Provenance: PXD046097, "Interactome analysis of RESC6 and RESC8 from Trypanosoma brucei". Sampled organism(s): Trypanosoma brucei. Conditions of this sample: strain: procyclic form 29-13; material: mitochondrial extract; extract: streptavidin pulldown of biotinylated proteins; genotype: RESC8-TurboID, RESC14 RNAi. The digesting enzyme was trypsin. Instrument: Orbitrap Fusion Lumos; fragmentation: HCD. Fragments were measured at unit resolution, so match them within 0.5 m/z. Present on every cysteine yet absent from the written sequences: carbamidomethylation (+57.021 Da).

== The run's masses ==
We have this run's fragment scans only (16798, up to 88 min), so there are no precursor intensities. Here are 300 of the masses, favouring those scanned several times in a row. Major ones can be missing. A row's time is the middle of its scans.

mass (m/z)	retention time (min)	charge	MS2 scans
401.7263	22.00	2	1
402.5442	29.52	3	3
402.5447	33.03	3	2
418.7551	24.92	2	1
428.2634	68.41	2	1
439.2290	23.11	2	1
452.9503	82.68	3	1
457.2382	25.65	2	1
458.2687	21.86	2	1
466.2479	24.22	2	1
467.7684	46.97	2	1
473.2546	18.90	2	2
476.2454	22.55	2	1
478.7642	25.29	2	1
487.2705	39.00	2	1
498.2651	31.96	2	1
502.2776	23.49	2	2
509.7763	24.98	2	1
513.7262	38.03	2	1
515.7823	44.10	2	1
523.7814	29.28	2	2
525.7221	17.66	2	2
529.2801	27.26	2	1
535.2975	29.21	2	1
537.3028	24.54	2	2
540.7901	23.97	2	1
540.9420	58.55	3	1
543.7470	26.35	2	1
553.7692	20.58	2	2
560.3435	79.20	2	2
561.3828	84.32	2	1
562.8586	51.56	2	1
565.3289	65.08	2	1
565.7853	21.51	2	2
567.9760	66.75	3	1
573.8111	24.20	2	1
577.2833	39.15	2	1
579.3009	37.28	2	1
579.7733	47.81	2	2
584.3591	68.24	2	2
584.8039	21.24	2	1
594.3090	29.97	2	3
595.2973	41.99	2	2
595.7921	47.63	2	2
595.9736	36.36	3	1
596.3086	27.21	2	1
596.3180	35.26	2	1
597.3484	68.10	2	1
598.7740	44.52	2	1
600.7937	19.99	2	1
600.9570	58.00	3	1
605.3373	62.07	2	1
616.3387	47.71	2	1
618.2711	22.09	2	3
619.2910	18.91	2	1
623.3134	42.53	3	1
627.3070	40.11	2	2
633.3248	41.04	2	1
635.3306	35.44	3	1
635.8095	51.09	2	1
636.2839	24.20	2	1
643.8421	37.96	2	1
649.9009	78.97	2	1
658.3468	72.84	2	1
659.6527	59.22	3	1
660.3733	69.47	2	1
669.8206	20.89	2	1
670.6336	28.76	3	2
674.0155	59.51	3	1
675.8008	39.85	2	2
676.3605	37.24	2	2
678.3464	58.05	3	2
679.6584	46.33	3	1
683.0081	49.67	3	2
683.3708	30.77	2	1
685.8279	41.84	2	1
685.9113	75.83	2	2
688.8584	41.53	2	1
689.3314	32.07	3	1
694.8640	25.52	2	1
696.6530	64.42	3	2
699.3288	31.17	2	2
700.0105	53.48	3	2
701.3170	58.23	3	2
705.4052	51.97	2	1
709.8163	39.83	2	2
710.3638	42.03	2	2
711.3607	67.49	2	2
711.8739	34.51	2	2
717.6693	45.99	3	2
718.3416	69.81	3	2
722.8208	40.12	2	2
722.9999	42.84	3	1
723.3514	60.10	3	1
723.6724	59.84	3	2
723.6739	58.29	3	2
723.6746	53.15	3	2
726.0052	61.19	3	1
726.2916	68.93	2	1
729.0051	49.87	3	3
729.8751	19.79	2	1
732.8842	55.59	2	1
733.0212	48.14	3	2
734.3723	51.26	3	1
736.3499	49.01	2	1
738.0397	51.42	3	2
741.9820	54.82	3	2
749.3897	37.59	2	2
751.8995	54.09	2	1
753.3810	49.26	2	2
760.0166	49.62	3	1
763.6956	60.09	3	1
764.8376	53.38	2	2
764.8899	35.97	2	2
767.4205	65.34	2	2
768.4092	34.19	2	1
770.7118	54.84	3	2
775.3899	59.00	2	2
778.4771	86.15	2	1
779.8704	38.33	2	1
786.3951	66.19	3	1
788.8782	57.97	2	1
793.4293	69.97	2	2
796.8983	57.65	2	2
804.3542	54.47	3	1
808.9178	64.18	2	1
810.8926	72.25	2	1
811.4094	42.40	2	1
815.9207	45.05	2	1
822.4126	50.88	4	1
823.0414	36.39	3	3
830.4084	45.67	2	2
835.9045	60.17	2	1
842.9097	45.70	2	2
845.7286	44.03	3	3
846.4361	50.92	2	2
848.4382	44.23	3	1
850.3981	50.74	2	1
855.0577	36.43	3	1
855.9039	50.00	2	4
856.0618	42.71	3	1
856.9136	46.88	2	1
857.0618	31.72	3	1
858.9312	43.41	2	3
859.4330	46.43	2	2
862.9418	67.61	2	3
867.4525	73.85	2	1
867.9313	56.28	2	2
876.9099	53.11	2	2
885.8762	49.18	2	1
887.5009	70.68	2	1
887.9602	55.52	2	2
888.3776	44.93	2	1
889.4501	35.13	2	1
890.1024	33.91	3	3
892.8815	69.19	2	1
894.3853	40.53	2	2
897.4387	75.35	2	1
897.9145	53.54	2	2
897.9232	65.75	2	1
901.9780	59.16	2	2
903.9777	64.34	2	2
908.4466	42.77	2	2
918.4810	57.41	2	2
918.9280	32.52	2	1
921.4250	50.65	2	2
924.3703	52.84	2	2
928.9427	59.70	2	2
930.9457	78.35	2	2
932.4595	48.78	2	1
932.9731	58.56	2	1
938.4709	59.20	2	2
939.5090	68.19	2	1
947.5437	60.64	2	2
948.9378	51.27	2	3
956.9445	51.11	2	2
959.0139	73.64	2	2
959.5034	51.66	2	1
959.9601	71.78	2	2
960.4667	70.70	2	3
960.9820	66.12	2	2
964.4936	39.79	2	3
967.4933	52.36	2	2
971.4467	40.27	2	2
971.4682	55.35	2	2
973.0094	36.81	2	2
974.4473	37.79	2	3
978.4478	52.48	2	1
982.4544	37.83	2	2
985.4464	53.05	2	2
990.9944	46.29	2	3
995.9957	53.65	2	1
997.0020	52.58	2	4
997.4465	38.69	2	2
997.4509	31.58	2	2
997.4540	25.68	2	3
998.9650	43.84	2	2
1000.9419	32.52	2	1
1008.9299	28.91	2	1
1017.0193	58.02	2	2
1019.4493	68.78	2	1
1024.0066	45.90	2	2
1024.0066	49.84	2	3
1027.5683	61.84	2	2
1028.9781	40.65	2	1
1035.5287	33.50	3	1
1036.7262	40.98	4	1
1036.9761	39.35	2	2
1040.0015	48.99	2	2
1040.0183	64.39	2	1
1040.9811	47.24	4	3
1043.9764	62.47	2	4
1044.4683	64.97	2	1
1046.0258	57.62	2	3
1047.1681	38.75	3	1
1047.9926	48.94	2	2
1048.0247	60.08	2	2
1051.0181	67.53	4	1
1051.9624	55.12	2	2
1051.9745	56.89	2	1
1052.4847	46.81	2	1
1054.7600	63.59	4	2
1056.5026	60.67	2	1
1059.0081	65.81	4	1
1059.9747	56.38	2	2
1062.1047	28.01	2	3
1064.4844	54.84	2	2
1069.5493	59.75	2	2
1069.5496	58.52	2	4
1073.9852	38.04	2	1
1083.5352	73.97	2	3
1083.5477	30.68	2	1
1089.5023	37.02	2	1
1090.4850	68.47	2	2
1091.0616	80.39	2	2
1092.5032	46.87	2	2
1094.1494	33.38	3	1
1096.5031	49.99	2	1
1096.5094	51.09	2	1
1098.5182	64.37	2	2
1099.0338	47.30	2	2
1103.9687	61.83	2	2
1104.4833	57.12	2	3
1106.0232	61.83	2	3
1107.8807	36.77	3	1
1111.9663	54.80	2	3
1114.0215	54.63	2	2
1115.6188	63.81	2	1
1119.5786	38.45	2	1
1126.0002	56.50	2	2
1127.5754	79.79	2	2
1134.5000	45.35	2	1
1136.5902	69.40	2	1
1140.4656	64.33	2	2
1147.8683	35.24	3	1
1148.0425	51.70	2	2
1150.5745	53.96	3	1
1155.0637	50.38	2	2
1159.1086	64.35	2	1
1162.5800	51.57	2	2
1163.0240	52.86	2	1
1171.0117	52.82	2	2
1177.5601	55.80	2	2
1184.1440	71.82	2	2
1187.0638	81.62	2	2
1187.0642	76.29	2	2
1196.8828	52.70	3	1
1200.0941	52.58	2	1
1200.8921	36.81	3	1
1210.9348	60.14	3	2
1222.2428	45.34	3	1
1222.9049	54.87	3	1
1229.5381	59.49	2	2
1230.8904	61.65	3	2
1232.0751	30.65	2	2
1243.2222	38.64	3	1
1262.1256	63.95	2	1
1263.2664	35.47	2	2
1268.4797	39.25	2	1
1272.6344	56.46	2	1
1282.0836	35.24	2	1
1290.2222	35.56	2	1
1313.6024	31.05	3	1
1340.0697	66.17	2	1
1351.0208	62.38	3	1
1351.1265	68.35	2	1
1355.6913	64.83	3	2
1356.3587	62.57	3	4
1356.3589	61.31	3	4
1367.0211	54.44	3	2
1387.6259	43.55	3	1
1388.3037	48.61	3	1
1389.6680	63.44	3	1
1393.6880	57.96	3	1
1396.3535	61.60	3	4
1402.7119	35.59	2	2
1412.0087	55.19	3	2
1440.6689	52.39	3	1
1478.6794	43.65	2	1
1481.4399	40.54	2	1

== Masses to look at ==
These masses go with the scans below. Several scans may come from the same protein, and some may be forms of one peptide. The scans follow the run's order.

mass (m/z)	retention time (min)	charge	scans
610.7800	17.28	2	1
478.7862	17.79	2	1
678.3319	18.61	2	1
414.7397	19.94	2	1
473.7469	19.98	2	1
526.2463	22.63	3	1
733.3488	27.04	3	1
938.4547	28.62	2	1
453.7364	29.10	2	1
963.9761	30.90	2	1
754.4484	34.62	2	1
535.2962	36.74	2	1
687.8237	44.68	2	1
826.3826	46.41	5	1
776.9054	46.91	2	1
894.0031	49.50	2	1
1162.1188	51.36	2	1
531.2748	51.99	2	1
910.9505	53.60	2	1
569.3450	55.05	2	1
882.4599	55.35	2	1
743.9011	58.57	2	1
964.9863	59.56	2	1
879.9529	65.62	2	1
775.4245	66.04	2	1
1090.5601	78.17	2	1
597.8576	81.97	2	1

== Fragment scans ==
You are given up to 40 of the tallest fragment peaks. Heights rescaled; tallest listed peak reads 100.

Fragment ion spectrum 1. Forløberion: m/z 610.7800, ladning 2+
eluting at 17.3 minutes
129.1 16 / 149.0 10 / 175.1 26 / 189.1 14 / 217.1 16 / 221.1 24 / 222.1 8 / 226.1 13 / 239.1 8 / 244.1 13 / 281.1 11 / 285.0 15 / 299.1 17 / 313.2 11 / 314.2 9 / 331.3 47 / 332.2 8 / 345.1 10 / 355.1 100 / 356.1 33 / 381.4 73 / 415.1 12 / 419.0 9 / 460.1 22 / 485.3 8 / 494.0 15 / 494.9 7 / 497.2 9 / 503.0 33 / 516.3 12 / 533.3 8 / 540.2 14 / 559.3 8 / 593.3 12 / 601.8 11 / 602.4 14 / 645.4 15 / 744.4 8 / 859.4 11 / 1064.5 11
Suggested sequence: SEQDVESDRR
Probability correct: 99%
Source protein: 2-oxoglutarate dehydrogenase subunit, putative (Tb11.47.0004, Q387A7)
Peak annotations: 381.4: y6++, 331.3: y2, 503.0: y8++, 175.1: y1, 460.1: b4, 217.1: b2, 645.4: y5-NH3, 189.1: a2, 516.3: y4-NH3, 601.8: precursor-H2O++, 859.4: y7-NH3, 313.2: y2-H2O, 345.1: b3, 744.4: y6-NH3, 533.3: y4, 559.3: b5

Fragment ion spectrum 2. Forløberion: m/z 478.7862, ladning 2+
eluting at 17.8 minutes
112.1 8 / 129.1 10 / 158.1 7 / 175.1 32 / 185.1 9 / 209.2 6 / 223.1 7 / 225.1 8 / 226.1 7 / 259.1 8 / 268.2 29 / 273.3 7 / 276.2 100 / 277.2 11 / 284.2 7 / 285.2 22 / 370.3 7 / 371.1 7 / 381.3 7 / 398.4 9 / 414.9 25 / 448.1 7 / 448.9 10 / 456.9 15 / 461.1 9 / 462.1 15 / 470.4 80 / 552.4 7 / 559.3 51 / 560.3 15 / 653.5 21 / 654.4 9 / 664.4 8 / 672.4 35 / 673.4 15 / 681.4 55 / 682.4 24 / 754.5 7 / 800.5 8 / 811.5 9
Suggested sequence: KRIPGETR
Probability correct: 99%
Source protein: Uncharacterized protein (Tb08.26A17.130, Q57XF5)
Peak annotations: 276.2: y2, 681.4: b6, 559.3: y5, 672.4: y6, 175.1: y1, 268.2: b2-NH3, 414.9: y7++, 682.4: b6 M+1, 285.2: b2, 560.3: y5 M+1, 673.4: y6 M+1, 398.4: b3, 811.5: y7-NH3, 259.1: y2-NH3, 664.4: b6-NH3, 552.4: b5, 381.3: b3-NH3, 158.1: y1-NH3, 754.5: a7, 370.3: a3

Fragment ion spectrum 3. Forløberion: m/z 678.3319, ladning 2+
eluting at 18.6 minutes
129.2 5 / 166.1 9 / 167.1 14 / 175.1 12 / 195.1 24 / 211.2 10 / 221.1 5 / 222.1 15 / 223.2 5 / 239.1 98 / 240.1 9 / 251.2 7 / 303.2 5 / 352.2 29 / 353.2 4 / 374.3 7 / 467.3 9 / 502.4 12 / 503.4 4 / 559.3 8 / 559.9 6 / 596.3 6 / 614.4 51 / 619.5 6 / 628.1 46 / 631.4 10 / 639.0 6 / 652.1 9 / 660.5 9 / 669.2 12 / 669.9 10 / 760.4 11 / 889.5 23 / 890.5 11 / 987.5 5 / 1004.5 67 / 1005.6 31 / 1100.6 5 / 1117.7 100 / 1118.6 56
Suggested sequence: THLDEEEKAQR
Probability correct: 99%
Source protein: Nodulin-like domain-containing protein (Tb07.10C21.20, Q582K8)
Peak annotations: 1117.7: y9, 239.1: b2, 1004.5: y8, 1118.6: y9 M+1, 614.4: y5-NH3, 628.1: y10++, 1005.6: y8 M+1, 352.2: b3, 889.5: y7, 222.1: b2-NH3, 502.4: y4, 669.2: precursor-H2O++, 175.1: y1, 760.4: y6, 890.5: y7 M+1, 631.4: y5, 211.2: a2, 467.3: b4, 559.3: y9++, 374.3: y3, 596.3: b5, 987.5: y8-NH3, 1100.6: y9-NH3, 221.1: b2-H2O, 303.2: y2, 503.4: y4 M+1, 353.2: b3 M+1

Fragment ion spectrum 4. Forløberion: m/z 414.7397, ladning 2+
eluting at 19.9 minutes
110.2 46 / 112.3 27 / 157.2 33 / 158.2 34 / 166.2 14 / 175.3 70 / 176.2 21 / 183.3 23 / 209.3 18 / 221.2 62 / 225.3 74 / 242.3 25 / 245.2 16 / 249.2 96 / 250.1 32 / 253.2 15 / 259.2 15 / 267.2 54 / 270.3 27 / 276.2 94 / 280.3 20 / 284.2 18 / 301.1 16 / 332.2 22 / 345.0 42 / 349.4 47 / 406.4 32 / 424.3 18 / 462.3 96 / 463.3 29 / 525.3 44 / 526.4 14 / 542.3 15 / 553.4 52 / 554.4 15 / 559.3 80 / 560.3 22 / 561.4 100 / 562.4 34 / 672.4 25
Relative to scan 2, this peptide measures about 128.09 Da lighter. Recurring here: that scan's y1, y2, y5 and y6. Moved by the same mass: that scan's b3 to 270.3 (b2 here), b5 to 424.3 (b4 here), b6 to 553.4 (b5 here).
Suggested sequence: RIPGETR
Probability correct: 99%
Source protein: Uncharacterized protein (Tb08.26A17.130, Q57XF5)
Peak annotations: 462.3: y4, 276.2: y2, 559.3: y5, 175.3: y1, 553.4: b5, 157.2: y1-H2O, 463.3: y4 M+1, 270.3: b2, 242.3: a2, 672.4: y6, 560.3: y5 M+1, 280.3: y5++, 424.3: b4, 554.4: b5 M+1, 259.2: y2-NH3, 542.3: y5-NH3, 253.2: b2-NH3

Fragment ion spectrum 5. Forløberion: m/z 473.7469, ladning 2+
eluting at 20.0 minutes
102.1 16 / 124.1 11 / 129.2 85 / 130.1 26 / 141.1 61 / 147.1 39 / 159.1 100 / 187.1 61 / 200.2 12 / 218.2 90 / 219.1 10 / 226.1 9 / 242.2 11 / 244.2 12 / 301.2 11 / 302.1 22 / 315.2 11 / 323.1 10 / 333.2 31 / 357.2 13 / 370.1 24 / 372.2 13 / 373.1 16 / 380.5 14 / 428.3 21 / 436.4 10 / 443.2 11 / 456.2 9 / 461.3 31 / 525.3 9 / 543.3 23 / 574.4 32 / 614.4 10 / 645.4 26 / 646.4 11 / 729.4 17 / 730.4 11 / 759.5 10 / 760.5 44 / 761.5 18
Suggested sequence: DAKEVADAK
Probability correct: 99%
Source protein: ATP-dependent RNA helicase (Tb05.45E22.570, Q57Z22)
Peak annotations: 159.1: a2, 218.2: y2, 129.2: y1-H2O, 187.1: b2, 760.5: y7, 147.1: y1, 333.2: y3, 543.3: b5, 761.5: y7 M+1, 729.4: b7, 200.2: y2-H2O, 315.2: b3, 614.4: b6, 525.3: b5-H2O

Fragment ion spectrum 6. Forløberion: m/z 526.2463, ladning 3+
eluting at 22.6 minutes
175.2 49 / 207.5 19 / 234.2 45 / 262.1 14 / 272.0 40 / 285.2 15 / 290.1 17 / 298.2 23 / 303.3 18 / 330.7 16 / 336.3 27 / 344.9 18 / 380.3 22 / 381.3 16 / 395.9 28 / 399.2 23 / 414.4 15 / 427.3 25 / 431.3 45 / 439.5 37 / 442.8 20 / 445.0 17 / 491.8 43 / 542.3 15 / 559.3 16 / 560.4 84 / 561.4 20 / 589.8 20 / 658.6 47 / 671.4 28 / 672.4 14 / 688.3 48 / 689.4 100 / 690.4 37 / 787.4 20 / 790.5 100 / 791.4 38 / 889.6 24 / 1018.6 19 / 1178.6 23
Suggested sequence: NFHCEVTEEQKR
Probability correct: 99%
Source protein: Uncharacterized protein (Tb10.389.1160, Q388Z1)
Peak annotations: 689.4: y5, 790.5: y6, 560.4: y4, 175.2: y1, 688.3: b5, 658.6: y10++, 431.3: y3, 234.2: a2, 791.4: y6 M+1, 690.4: y5 M+1, 439.5: y10+++, 671.4: y5-H2O or b5-NH3, 395.9: y6++, 889.6: y7, 1178.6: y9, 399.2: b3, 787.4: b6, 561.4: y4 M+1, 589.8: y9++, 1018.6: y8, 344.9: b5++, 303.3: y2, 445.0: b7++, 559.3: b4, 542.3: y4-H2O or b4-NH3, 414.4: y3-NH3, 285.2: y2-H2O, 262.1: b2

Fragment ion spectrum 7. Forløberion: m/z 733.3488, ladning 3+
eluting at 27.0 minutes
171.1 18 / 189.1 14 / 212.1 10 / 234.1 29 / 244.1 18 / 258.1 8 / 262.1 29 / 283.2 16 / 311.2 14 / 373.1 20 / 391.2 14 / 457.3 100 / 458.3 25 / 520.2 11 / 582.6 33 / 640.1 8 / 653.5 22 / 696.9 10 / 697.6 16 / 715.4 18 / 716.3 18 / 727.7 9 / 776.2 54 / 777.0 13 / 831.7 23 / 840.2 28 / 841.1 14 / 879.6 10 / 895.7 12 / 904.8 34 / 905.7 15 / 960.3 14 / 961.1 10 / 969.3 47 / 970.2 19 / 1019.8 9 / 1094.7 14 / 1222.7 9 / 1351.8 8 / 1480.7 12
Suggested sequence: CTEEQSANDGRAPEPVPGGVK
Probability correct: 99%
Source protein: Uncharacterized protein (Tb10.389.1160, Q388Z1)
Peak annotations: 457.3: y5, 776.2: y16++, 969.3: y19++, 904.8: y18++, 582.6: y12++, 262.1: b2, 234.1: a2, 840.2: y17++, 458.3: y5 M+1, 653.5: y7, 373.1: b3-H2O, 244.1: b2-H2O, 391.2: b3, 895.7: y18-H2O++, 520.2: b4, 696.9: y14++, 879.6: y9, 1019.8: y20++, 727.7: precursor-H2O+++, 640.1: y13++

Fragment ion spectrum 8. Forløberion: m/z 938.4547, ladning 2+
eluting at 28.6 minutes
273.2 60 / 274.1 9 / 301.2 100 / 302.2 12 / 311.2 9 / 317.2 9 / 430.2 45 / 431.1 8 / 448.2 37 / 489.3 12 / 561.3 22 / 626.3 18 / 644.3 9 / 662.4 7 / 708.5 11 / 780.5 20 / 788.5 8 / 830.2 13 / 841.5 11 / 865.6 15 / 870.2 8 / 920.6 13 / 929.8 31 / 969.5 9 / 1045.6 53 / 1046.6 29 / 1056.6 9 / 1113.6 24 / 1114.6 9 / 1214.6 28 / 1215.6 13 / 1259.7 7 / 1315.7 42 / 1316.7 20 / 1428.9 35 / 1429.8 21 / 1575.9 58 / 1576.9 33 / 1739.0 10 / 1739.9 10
Suggested sequence: HYFLTTGSQSQHGDVAK
Probability correct: 99%
Source protein: Uncharacterized protein (Tb10.389.1160, Q388Z1)
Peak annotations: 301.2: b2, 273.2: a2, 1575.9: y15, 430.2: b3-H2O, 1315.7: y13, 448.2: b3, 1428.9: y14, 1576.9: y15 M+1, 929.8: precursor-H2O++, 1214.6: y12, 1113.6: y11, 561.3: b4, 1429.8: y14 M+1, 780.5: b14++, 1316.7: y13 M+1, 626.3: y6, 865.6: b16++, 830.2: b15++, 1215.6: y12 M+1, 489.3: y5, 841.5: y8, 1739.9: y16 M+1, 1739.0: y16, 1114.6: y11 M+1, 969.5: y9, 1056.6: y10, 644.3: b5-H2O, 317.2: y3, 431.1: b3-H2O M+1, 788.5: y15++, 870.2: y16++, 662.4: b5

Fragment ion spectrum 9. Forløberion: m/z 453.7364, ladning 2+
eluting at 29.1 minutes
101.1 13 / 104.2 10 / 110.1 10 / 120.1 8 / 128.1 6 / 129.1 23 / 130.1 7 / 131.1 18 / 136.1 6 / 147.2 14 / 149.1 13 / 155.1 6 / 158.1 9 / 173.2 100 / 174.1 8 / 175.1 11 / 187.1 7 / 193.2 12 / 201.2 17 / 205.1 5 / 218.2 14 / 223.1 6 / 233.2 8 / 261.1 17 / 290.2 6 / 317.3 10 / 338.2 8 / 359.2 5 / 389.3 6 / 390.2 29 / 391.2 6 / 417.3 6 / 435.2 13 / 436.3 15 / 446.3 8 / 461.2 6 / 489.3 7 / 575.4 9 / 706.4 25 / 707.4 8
Suggested sequence: TVMEEVAK
Probability correct: 99%
Source protein: Alanine aminotransferase, putative (TB927.1.3950, Q4GYI2)
Peak annotations: 173.2: a2, 706.4: y6, 129.1: y1-H2O, 201.2: b2, 218.2: y2, 147.2: y1, 317.3: y3, 104.2: imm(M), 575.4: y5, 707.4: y6 M+1, 446.3: y4, 461.2: b4

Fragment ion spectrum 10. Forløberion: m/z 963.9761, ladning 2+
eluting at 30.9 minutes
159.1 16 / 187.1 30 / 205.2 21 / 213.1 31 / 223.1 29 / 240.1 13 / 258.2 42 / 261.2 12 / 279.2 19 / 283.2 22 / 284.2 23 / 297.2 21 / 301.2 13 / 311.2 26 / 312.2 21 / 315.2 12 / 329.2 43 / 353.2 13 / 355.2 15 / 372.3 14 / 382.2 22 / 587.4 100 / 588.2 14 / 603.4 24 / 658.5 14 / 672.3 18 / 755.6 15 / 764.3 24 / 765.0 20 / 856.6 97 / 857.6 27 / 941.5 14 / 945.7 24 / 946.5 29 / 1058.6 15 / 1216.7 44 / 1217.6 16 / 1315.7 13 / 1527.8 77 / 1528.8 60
Suggested sequence: SVAAAPDVGTSDPTAPQNTK
Probability correct: 99%
Source protein: RNA editing associated helicase 2 (REH2, Q581T1)
Peak annotations: 587.4: y5, 856.6: y8, 1527.8: y15, 1528.8: y15 M+1, 1216.7: y12, 329.2: b4, 258.2: b3, 187.1: b2, 857.6: y8 M+1, 311.2: b4-H2O, 764.3: y15++, 382.2: b5-H2O, 159.1: a2, 1217.6: y12 M+1, 755.6: y15-H2O++, 1058.6: y10, 372.3: a5, 658.5: y6, 588.2: y5 M+1, 1315.7: y13, 301.2: a4, 240.1: b3-H2O

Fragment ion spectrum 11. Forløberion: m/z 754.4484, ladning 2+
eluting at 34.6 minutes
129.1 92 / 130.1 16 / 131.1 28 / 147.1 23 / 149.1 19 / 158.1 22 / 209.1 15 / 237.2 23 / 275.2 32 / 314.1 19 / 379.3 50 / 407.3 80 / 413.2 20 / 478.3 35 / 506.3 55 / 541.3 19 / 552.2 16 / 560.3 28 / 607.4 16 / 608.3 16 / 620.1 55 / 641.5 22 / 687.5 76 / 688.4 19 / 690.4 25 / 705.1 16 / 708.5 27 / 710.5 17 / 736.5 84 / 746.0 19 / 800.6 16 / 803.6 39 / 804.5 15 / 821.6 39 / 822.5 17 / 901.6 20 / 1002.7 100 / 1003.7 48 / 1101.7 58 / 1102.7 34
Suggested sequence: VGLHVTTIPSEVKK
Probability correct: 99%
Source protein: 2-oxoglutarate dehydrogenase subunit, putative (Tb11.47.0004, Q387A7)
Peak annotations: 1002.7: y9, 129.1: a2 or y1-H2O, 407.3: b4, 687.5: y6, 1101.7: y10, 506.3: b5, 620.1: y11++, 379.3: a4, 1003.7: y9 M+1, 821.6: b8, 803.6: b8-H2O, 1102.7: y10 M+1, 275.2: y2, 708.5: b7, 690.4: b7-H2O, 147.1: y1, 901.6: y8, 688.4: y6 M+1, 822.5: b8 M+1, 800.6: y7, 705.1: y13++, 607.4: b6, 804.5: b8-H2O M+1

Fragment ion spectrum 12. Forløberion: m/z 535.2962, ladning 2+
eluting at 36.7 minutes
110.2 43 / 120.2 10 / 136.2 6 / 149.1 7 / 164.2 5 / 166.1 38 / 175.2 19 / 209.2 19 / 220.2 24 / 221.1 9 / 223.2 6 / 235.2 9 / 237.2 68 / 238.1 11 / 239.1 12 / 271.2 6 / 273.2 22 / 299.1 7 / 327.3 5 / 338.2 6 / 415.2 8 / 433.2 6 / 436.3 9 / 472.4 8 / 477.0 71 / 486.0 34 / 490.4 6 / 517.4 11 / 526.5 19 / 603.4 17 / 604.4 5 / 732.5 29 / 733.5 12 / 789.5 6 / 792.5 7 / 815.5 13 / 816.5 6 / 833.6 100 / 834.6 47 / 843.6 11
Suggested sequence: VHTEMALLR
Probability correct: 99%
Source protein: Uncharacterized protein (Tb10.389.1160, Q388Z1)
Peak annotations: 833.6: y7, 477.0: y8-H2O++, 237.2: b2, 834.6: y7 M+1, 110.2: imm(H), 486.0: y8++, 732.5: y6, 220.2: b2-NH3, 175.2: y1, 526.5: precursor-H2O++, 209.2: a2, 603.4: y5, 815.5: y7-H2O, 733.5: y6 M+1, 472.4: y4, 271.2: y2-NH3, 338.2: b3, 604.4: y5 M+1

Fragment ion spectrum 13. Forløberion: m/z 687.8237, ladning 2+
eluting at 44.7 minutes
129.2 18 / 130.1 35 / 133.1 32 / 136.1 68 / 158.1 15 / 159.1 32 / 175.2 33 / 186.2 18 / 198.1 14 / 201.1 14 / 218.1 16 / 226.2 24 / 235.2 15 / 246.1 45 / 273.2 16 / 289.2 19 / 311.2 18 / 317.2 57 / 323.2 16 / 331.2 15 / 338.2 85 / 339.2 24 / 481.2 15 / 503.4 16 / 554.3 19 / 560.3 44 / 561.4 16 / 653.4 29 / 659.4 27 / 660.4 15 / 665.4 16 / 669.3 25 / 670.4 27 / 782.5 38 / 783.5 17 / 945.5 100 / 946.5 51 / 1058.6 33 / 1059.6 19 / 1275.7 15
Suggested sequence: VGCIYEVTDYR
Probability correct: 99%
Source protein: Piwi-like protein 1 (Tb10.70.5520, Q38C22)
Peak annotations: 945.5: y7, 338.2: y2, 136.1: imm(Y), 317.2: b3, 946.5: y7 M+1, 782.5: y6, 175.2: y1, 1058.6: y8, 653.4: y5, 554.3: y4, 289.2: a3, 1059.6: y8 M+1, 129.2: a2, 783.5: y6 M+1, 1275.7: y10, 158.1: y1-NH3

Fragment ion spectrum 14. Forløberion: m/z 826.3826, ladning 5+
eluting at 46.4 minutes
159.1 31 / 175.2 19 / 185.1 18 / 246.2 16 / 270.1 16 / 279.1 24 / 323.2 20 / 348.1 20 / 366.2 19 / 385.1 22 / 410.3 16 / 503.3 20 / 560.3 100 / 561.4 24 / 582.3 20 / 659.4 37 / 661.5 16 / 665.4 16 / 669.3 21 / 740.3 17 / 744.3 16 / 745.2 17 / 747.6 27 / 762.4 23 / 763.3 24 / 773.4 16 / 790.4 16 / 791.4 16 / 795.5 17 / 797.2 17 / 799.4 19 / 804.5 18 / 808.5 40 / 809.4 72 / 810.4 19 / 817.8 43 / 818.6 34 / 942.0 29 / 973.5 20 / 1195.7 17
Suggested sequence: not identified

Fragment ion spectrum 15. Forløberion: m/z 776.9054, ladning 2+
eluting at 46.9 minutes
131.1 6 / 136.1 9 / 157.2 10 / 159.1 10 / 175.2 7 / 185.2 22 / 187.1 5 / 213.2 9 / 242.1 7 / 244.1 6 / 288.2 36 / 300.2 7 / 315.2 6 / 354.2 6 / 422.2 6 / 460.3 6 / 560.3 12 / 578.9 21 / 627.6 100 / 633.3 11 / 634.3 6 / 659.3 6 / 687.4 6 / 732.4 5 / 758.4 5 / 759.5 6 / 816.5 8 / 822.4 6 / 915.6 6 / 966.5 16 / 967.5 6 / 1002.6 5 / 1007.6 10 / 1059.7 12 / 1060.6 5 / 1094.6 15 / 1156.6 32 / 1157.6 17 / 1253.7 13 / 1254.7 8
Suggested sequence: ALDPPGSVEQVGDLR
Probability correct: 99%
Source protein: Uncharacterized protein (Tb06.4M18.770, Q584S1)
Peak annotations: 627.6: y12++, 288.2: y2, 1156.6: y11, 185.2: b2, 578.9: y11++, 1157.6: y11 M+1, 966.5: a10, 1253.7: y12, 1059.7: y10, 157.2: a2 or y1-H2O, 816.5: y7, 1254.7: y12 M+1, 175.2: y1, 300.2: b3, 687.4: y6, 460.3: y4, 915.6: y8, 732.4: y14-H2O++, 1002.6: y9, 1060.6: y10 M+1

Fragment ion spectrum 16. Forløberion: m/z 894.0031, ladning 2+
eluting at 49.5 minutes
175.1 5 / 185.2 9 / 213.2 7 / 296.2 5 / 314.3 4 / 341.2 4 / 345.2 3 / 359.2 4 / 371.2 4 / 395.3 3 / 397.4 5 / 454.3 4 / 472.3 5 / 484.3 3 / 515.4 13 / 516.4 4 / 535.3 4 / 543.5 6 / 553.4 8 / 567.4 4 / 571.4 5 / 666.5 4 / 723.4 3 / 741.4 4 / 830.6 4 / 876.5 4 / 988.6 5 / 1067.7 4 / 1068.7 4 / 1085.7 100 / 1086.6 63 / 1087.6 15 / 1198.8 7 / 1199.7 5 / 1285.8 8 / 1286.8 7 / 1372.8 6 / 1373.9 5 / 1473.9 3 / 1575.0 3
Suggested sequence: LVTTSSLPGTTVDAVAVR
Probability correct: 99%
Source protein: Uncharacterized protein (Tb06.4M18.770, Q584S1)
Peak annotations: 1085.7: y11, 1086.6: y11 M+1, 515.4: y5, 185.2: a2, 1285.8: y13, 213.2: b2, 1286.8: y13 M+1, 1198.8: y12, 1372.8: y14, 543.5: y11++, 1373.9: y14 M+1, 1199.7: y12 M+1, 571.4: b6-H2O, 175.1: y1, 296.2: b3-H2O, 988.6: y10, 397.4: b4-H2O, 314.3: b3, 830.6: y8, 1067.7: y11-H2O, 516.4: y5 M+1, 484.3: b5-H2O, 1473.9: y15, 1575.0: y16, 345.2: y3

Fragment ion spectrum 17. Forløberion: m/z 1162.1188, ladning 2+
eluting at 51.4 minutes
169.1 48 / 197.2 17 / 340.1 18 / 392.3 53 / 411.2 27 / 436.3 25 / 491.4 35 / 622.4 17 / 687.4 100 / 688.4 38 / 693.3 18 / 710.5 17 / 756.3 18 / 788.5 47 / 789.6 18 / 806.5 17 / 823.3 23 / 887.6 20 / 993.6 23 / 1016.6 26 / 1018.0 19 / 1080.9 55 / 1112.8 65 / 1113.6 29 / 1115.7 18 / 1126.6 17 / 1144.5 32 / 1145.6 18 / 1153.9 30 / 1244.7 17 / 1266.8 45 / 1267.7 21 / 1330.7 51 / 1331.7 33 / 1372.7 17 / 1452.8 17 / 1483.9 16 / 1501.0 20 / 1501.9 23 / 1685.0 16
Suggested sequence: APLEGGNALQQEVEVTPVVGTSK
Probability correct: 99%
Source protein: Electron transfer flavoprotein subunit alpha (Tb11.02.5530, Q384Q2)
Peak annotations: 687.4: y7, 392.3: y4, 169.1: b2, 788.5: y8, 688.4: y7 M+1, 491.4: y5, 1153.9: precursor-NH3++, 411.2: b4, 1016.6: y10, 1501.9: y14 M+1, 823.3: b9, 1501.0: y14, 887.6: y9, 693.3: b8-NH3, 1115.7: y11, 789.6: y8 M+1, 622.4: b7-NH3, 1126.6: y22++, 1244.7: y12, 806.5: b9-NH3, 1372.7: y13, 710.5: b8, 1483.9: y14-NH3, 1685.0: y16

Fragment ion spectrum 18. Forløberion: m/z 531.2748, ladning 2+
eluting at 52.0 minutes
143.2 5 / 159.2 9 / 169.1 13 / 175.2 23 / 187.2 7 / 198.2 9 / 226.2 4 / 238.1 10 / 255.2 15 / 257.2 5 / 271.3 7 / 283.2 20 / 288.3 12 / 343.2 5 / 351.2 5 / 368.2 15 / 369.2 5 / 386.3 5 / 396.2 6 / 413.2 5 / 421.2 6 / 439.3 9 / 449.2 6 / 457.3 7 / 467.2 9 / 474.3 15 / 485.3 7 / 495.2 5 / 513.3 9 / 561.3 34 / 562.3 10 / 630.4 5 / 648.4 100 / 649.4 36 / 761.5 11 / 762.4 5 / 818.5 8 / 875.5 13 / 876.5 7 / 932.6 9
Suggested sequence: EGGGLSSWLR
Probability correct: 99%
Source protein: Uncharacterized protein (Tb10.389.1160, Q388Z1)
Peak annotations: 648.4: y5, 649.4: y5 M+1, 561.3: y4, 175.2: y1, 283.2: b4-H2O, 474.3: y3, 169.1: b2-H2O, 875.5: y8, 288.3: y2, 761.5: y6, 562.3: y4 M+1, 932.6: y9, 818.5: y7, 457.3: y3-NH3, 876.5: y8 M+1, 187.2: b2, 271.3: y2-NH3, 396.2: b5-H2O, 762.4: y6 M+1, 630.4: y5-H2O, 386.3: a5, 226.2: b3-H2O

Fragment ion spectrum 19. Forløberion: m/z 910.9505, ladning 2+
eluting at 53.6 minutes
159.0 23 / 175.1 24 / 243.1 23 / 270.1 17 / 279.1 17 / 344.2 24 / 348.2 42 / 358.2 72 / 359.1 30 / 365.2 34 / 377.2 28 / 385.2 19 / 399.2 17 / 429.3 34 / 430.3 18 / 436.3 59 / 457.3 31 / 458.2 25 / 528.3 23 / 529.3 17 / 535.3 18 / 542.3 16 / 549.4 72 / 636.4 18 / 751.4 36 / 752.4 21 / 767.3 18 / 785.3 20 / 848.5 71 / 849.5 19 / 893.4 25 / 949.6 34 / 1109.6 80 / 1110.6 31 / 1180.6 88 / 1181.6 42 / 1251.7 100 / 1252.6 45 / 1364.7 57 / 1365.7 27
Suggested sequence: IEDVLAACTPSDGVFAR
Probability correct: 99%
Source protein: Primase C-terminal 2 domain-containing protein (Tb08.26A17.510, Q57XD4)
Peak annotations: 1251.7: y12, 1180.6: y11, 1109.6: y10, 358.2: b3, 549.4: y5, 848.5: y8, 1364.7: y13, 1252.6: y12 M+1, 1181.6: y11 M+1, 751.4: y7, 949.6: y9, 429.3: a4, 457.3: b4, 1110.6: y10 M+1, 1365.7: y13 M+1, 175.1: y1, 243.1: b2, 752.4: y7 M+1, 849.5: y8 M+1, 542.3: a5

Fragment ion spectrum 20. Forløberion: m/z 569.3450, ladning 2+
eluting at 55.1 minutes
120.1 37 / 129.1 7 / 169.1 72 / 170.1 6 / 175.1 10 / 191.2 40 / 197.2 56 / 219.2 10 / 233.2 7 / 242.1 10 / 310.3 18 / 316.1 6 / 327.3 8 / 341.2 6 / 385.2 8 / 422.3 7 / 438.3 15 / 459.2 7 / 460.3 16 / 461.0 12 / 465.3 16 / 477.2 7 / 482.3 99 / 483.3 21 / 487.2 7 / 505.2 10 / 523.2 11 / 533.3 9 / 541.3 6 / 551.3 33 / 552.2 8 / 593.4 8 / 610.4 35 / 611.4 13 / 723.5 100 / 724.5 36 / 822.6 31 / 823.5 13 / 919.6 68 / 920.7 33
Suggested sequence: AFPVLQPPLR
Probability correct: 99%
Source protein: Uncharacterized protein (Tb10.389.1160, Q388Z1)
Peak annotations: 723.5: y6, 482.3: y4, 919.6: y8, 191.2: a2, 120.1: imm(F), 724.5: y6 M+1, 610.4: y5, 920.7: y8 M+1, 822.6: y7, 483.3: y4 M+1, 460.3: y8++, 465.3: y4-NH3, 823.5: y7 M+1, 611.4: y5 M+1, 175.1: y1, 219.2: b2, 593.4: y5-NH3, 385.2: y3, 316.1: b3

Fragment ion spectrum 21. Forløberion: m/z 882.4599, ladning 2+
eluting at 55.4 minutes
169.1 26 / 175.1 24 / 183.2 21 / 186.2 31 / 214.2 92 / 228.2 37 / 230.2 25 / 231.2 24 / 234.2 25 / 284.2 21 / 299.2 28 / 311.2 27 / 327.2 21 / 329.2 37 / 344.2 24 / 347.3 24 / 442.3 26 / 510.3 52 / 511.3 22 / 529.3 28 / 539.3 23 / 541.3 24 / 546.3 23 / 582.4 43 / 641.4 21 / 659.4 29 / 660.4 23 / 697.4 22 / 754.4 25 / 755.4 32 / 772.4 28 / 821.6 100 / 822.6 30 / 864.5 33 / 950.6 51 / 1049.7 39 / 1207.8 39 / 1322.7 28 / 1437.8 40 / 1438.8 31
Suggested sequence: GGVLDDGTVEPTLYLSK
Probability correct: 99%
Source protein: Uncharacterized protein (Tb11.01.3190, Q383E0)
Peak annotations: 821.6: y7, 214.2: b3, 510.3: y4, 950.6: y8, 1437.8: y13, 1207.8: y11, 1049.7: y9, 1438.8: y13 M+1, 186.2: a3, 822.6: y7 M+1, 299.2: a4, 1322.7: y12, 529.3: a6, 442.3: b5, 234.2: y2, 347.3: y3, 539.3: b6-H2O, 511.3: y4 M+1, 697.4: b8-H2O, 327.2: b4

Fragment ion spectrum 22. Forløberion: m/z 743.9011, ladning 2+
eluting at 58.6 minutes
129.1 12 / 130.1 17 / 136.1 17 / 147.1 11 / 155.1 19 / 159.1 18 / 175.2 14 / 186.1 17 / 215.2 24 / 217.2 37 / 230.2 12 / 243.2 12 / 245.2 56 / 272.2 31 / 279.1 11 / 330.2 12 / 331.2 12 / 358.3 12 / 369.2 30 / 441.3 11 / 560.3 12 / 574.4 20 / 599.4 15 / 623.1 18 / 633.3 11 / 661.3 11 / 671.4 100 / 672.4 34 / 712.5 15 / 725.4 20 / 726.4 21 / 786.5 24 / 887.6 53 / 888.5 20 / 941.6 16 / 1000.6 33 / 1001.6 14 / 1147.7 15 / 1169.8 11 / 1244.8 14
Suggested sequence: ELPFITDPTGQIR
Probability correct: 99%
Source protein: GP-PDE domain-containing protein (Tb08.11J15.720, Q57YK9)
Peak annotations: 671.4: y6, 887.6: y8, 672.4: y6 M+1, 1000.6: y9, 215.2: a2, 786.5: y7, 888.5: y8 M+1, 574.4: y5, 623.1: y11++, 1147.7: y10, 1244.8: y11, 175.2: y1, 1001.6: y9 M+1, 243.2: b2

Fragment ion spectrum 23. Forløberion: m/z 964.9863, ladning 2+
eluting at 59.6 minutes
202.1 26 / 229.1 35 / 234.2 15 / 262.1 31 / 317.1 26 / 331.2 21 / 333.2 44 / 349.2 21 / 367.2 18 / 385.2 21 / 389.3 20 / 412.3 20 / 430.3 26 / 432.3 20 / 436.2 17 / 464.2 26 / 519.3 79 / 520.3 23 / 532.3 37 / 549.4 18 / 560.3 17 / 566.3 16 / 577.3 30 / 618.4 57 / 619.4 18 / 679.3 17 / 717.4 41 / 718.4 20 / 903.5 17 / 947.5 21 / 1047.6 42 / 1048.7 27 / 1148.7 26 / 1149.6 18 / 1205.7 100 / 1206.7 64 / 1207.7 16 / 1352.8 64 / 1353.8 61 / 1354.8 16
Suggested sequence: IDSNFFGTGSSVVVSVADK
Probability correct: 99%
Source protein: Uncharacterized protein (Tb10.389.1160, Q388Z1)
Peak annotations: 1205.7: y13, 519.3: y5, 1206.7: y13 M+1, 1352.8: y14, 1353.8: y14 M+1, 618.4: y6, 333.2: y3, 1047.6: y11, 717.4: y7, 229.1: b2, 262.1: y2, 577.3: b5, 1048.7: y11 M+1, 1148.7: y12, 430.3: b4, 520.3: y5 M+1, 718.4: y7 M+1, 432.3: y4, 412.3: b4-H2O, 549.4: a5, 619.4: y6 M+1, 1149.6: y12 M+1, 560.3: b5-NH3, 903.5: y9

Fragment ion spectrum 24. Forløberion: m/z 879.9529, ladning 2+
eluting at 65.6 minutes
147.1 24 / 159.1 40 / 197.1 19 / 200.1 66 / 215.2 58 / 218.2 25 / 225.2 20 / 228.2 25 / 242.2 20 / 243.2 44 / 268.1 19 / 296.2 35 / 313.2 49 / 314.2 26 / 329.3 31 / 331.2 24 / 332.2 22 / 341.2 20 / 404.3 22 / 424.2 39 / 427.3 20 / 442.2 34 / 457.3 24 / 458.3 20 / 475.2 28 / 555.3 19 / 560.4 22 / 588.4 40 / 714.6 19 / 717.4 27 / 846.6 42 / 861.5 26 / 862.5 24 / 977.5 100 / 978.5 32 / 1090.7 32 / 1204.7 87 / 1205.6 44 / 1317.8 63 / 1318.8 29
Suggested sequence: ELAQLNIMEELQEAK
Probability correct: 99%
Source protein: Uncharacterized protein (Tb06.3D8.320, Q583U2)
Peak annotations: 977.5: y8, 1204.7: y10, 200.1: y2-H2O, 1317.8: y11, 215.2: a2, 243.2: b2, 1205.6: y10 M+1, 846.6: y7, 588.4: y5, 296.2: b3-H2O, 442.2: b4, 1090.7: y9, 978.5: y8 M+1, 1318.8: y11 M+1, 475.2: y4, 717.4: y6, 218.2: y2, 457.3: y4-H2O, 147.1: y1, 225.2: b2-H2O, 714.6: y12-H2O++, 555.3: b5

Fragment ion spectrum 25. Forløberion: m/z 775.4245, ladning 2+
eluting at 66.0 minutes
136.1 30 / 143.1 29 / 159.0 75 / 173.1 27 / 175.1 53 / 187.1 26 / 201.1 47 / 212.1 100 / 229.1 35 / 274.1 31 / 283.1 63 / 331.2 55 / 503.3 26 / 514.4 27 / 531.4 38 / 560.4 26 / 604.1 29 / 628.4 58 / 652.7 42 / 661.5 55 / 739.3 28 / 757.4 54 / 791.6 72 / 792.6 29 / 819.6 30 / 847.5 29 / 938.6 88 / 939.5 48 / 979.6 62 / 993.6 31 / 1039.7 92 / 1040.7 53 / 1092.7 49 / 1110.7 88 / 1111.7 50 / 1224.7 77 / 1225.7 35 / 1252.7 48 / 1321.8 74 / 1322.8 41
Suggested sequence: VEPNATFYNLLIR
Probability correct: 99%
Source protein: Uncharacterized protein (Tb04.2H8.1250, Q583V6)
Peak annotations: 1039.7: y8, 1110.7: y9, 938.6: y7, 1224.7: y10, 1321.8: y11, 791.6: y6, 628.4: y5, 661.5: y11++, 175.1: y1, 1040.7: y8 M+1, 1111.7: y9 M+1, 939.5: y7 M+1, 201.1: a2, 1322.8: y11 M+1, 229.1: b2, 1225.7: y10 M+1, 136.1: imm(Y), 604.1: y10-H2O++, 792.6: y6 M+1, 514.4: y4

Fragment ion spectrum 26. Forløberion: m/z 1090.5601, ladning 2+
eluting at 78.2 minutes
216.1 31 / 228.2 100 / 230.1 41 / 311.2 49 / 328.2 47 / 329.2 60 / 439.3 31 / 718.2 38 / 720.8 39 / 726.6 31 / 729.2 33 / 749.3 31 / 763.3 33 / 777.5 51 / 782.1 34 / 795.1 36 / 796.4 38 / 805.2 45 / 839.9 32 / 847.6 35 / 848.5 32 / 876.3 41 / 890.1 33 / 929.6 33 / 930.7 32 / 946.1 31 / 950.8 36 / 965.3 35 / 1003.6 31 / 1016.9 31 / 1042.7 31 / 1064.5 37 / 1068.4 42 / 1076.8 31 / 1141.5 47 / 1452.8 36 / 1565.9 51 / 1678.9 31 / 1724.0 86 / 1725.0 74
Suggested sequence: no peptide assigned

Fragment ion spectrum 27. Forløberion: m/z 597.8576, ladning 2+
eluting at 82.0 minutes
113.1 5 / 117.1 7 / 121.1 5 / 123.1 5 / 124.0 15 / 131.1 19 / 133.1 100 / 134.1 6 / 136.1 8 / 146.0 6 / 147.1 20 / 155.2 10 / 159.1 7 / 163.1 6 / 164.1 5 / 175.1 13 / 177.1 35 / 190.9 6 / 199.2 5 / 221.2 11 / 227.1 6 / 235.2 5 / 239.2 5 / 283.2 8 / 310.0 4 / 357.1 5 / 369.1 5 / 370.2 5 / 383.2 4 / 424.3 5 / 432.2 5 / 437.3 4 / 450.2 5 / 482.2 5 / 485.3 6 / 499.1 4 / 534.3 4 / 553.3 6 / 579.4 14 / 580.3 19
Suggested sequence: not identified

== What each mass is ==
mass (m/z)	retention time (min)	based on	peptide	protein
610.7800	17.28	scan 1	SEQDVESDRR	2-oxoglutarate dehydrogenase subunit, putative (Q387A7)
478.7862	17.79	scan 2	KRIPGETR	Tb08.26A17.130
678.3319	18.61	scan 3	THLDEEEKAQR	Tb07.10C21.20
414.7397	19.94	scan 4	RIPGETR	Tb08.26A17.130
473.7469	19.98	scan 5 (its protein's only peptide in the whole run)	DAKEVADAK	Tb05.45E22.570 (rests on one peptide)
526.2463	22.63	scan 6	NFHCEVTEEQKR	Uncharacterized protein (Q388Z1)
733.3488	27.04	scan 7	CTEEQSANDGRAPEPVPGGVK	Uncharacterized protein (Q388Z1)
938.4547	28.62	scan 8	HYFLTTGSQSQHGDVAK	Uncharacterized protein (Q388Z1)
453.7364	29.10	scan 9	TVMEEVAK	Alanine aminotransferase, putative (Q4GYI2)
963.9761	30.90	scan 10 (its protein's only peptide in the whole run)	SVAAAPDVGTSDPTAPQNTK	REH2 (rests on one peptide)
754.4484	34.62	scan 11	VGLHVTTIPSEVKK	2-oxoglutarate dehydrogenase subunit, putative (Q387A7)
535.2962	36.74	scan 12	VHTEMALLR	Uncharacterized protein (Q388Z1)
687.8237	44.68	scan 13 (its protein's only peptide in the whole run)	VGCIYEVTDYR	Piwi-like protein 1 (Q38C22) (rests on one peptide)
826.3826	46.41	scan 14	unlabelled	-
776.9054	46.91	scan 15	ALDPPGSVEQVGDLR	Tb06.4M18.770
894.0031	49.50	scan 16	LVTTSSLPGTTVDAVAVR	Tb06.4M18.770
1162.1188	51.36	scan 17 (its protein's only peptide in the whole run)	APLEGGNALQQEVEVTPVVGTSK	Electron transfer flavoprotein subunit alpha (Q384Q2) (rests on one peptide)
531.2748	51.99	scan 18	EGGGLSSWLR	Uncharacterized protein (Q388Z1)
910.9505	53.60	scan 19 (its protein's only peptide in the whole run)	IEDVLAACTPSDGVFAR	Tb08.26A17.510 (rests on one peptide)
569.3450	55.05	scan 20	AFPVLQPPLR	Uncharacterized protein (Q388Z1)
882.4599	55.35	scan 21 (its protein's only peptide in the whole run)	GGVLDDGTVEPTLYLSK	Uncharacterized protein (Q383E0) (rests on one peptide)
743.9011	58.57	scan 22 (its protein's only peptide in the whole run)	ELPFITDPTGQIR	Tb08.11J15.720 (rests on one peptide)
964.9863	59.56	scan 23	IDSNFFGTGSSVVVSVADK	Uncharacterized protein (Q388Z1)
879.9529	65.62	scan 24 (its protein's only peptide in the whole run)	ELAQLNIMEELQEAK	Tb06.3D8.320 (rests on one peptide)
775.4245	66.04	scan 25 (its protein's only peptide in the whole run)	VEPNATFYNLLIR	Uncharacterized protein (Q583V6) (rests on one peptide)
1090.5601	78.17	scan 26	unlabelled	-
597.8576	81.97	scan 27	unlabelled	-

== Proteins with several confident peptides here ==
- Scans 1 and 11: 2 peptides of 2-oxoglutarate dehydrogenase subunit, putative (Tb11.47.0004, Q387A7). These scans cover residues 126-135 and 596-609 of its 1008 residues.
- Scans 2 and 4: 2 peptides of Uncharacterized protein (Tb08.26A17.130, Q57XF5). These scans cover residues 57-64 of its 117 residues.
- Scans 6, 7, 8, 12, 18, 20 and 23: 7 peptides of Uncharacterized protein (Tb10.389.1160, Q388Z1). These scans cover residues 198-218, 221-232, 365-383, 433-441, 546-555, 627-643 and 703-712 of its 850 residues.
- Scans 15 and 16: 2 peptides of Uncharacterized protein (Tb06.4M18.770, Q584S1). These scans cover residues 621-638 and 744-758 of its 924 residues.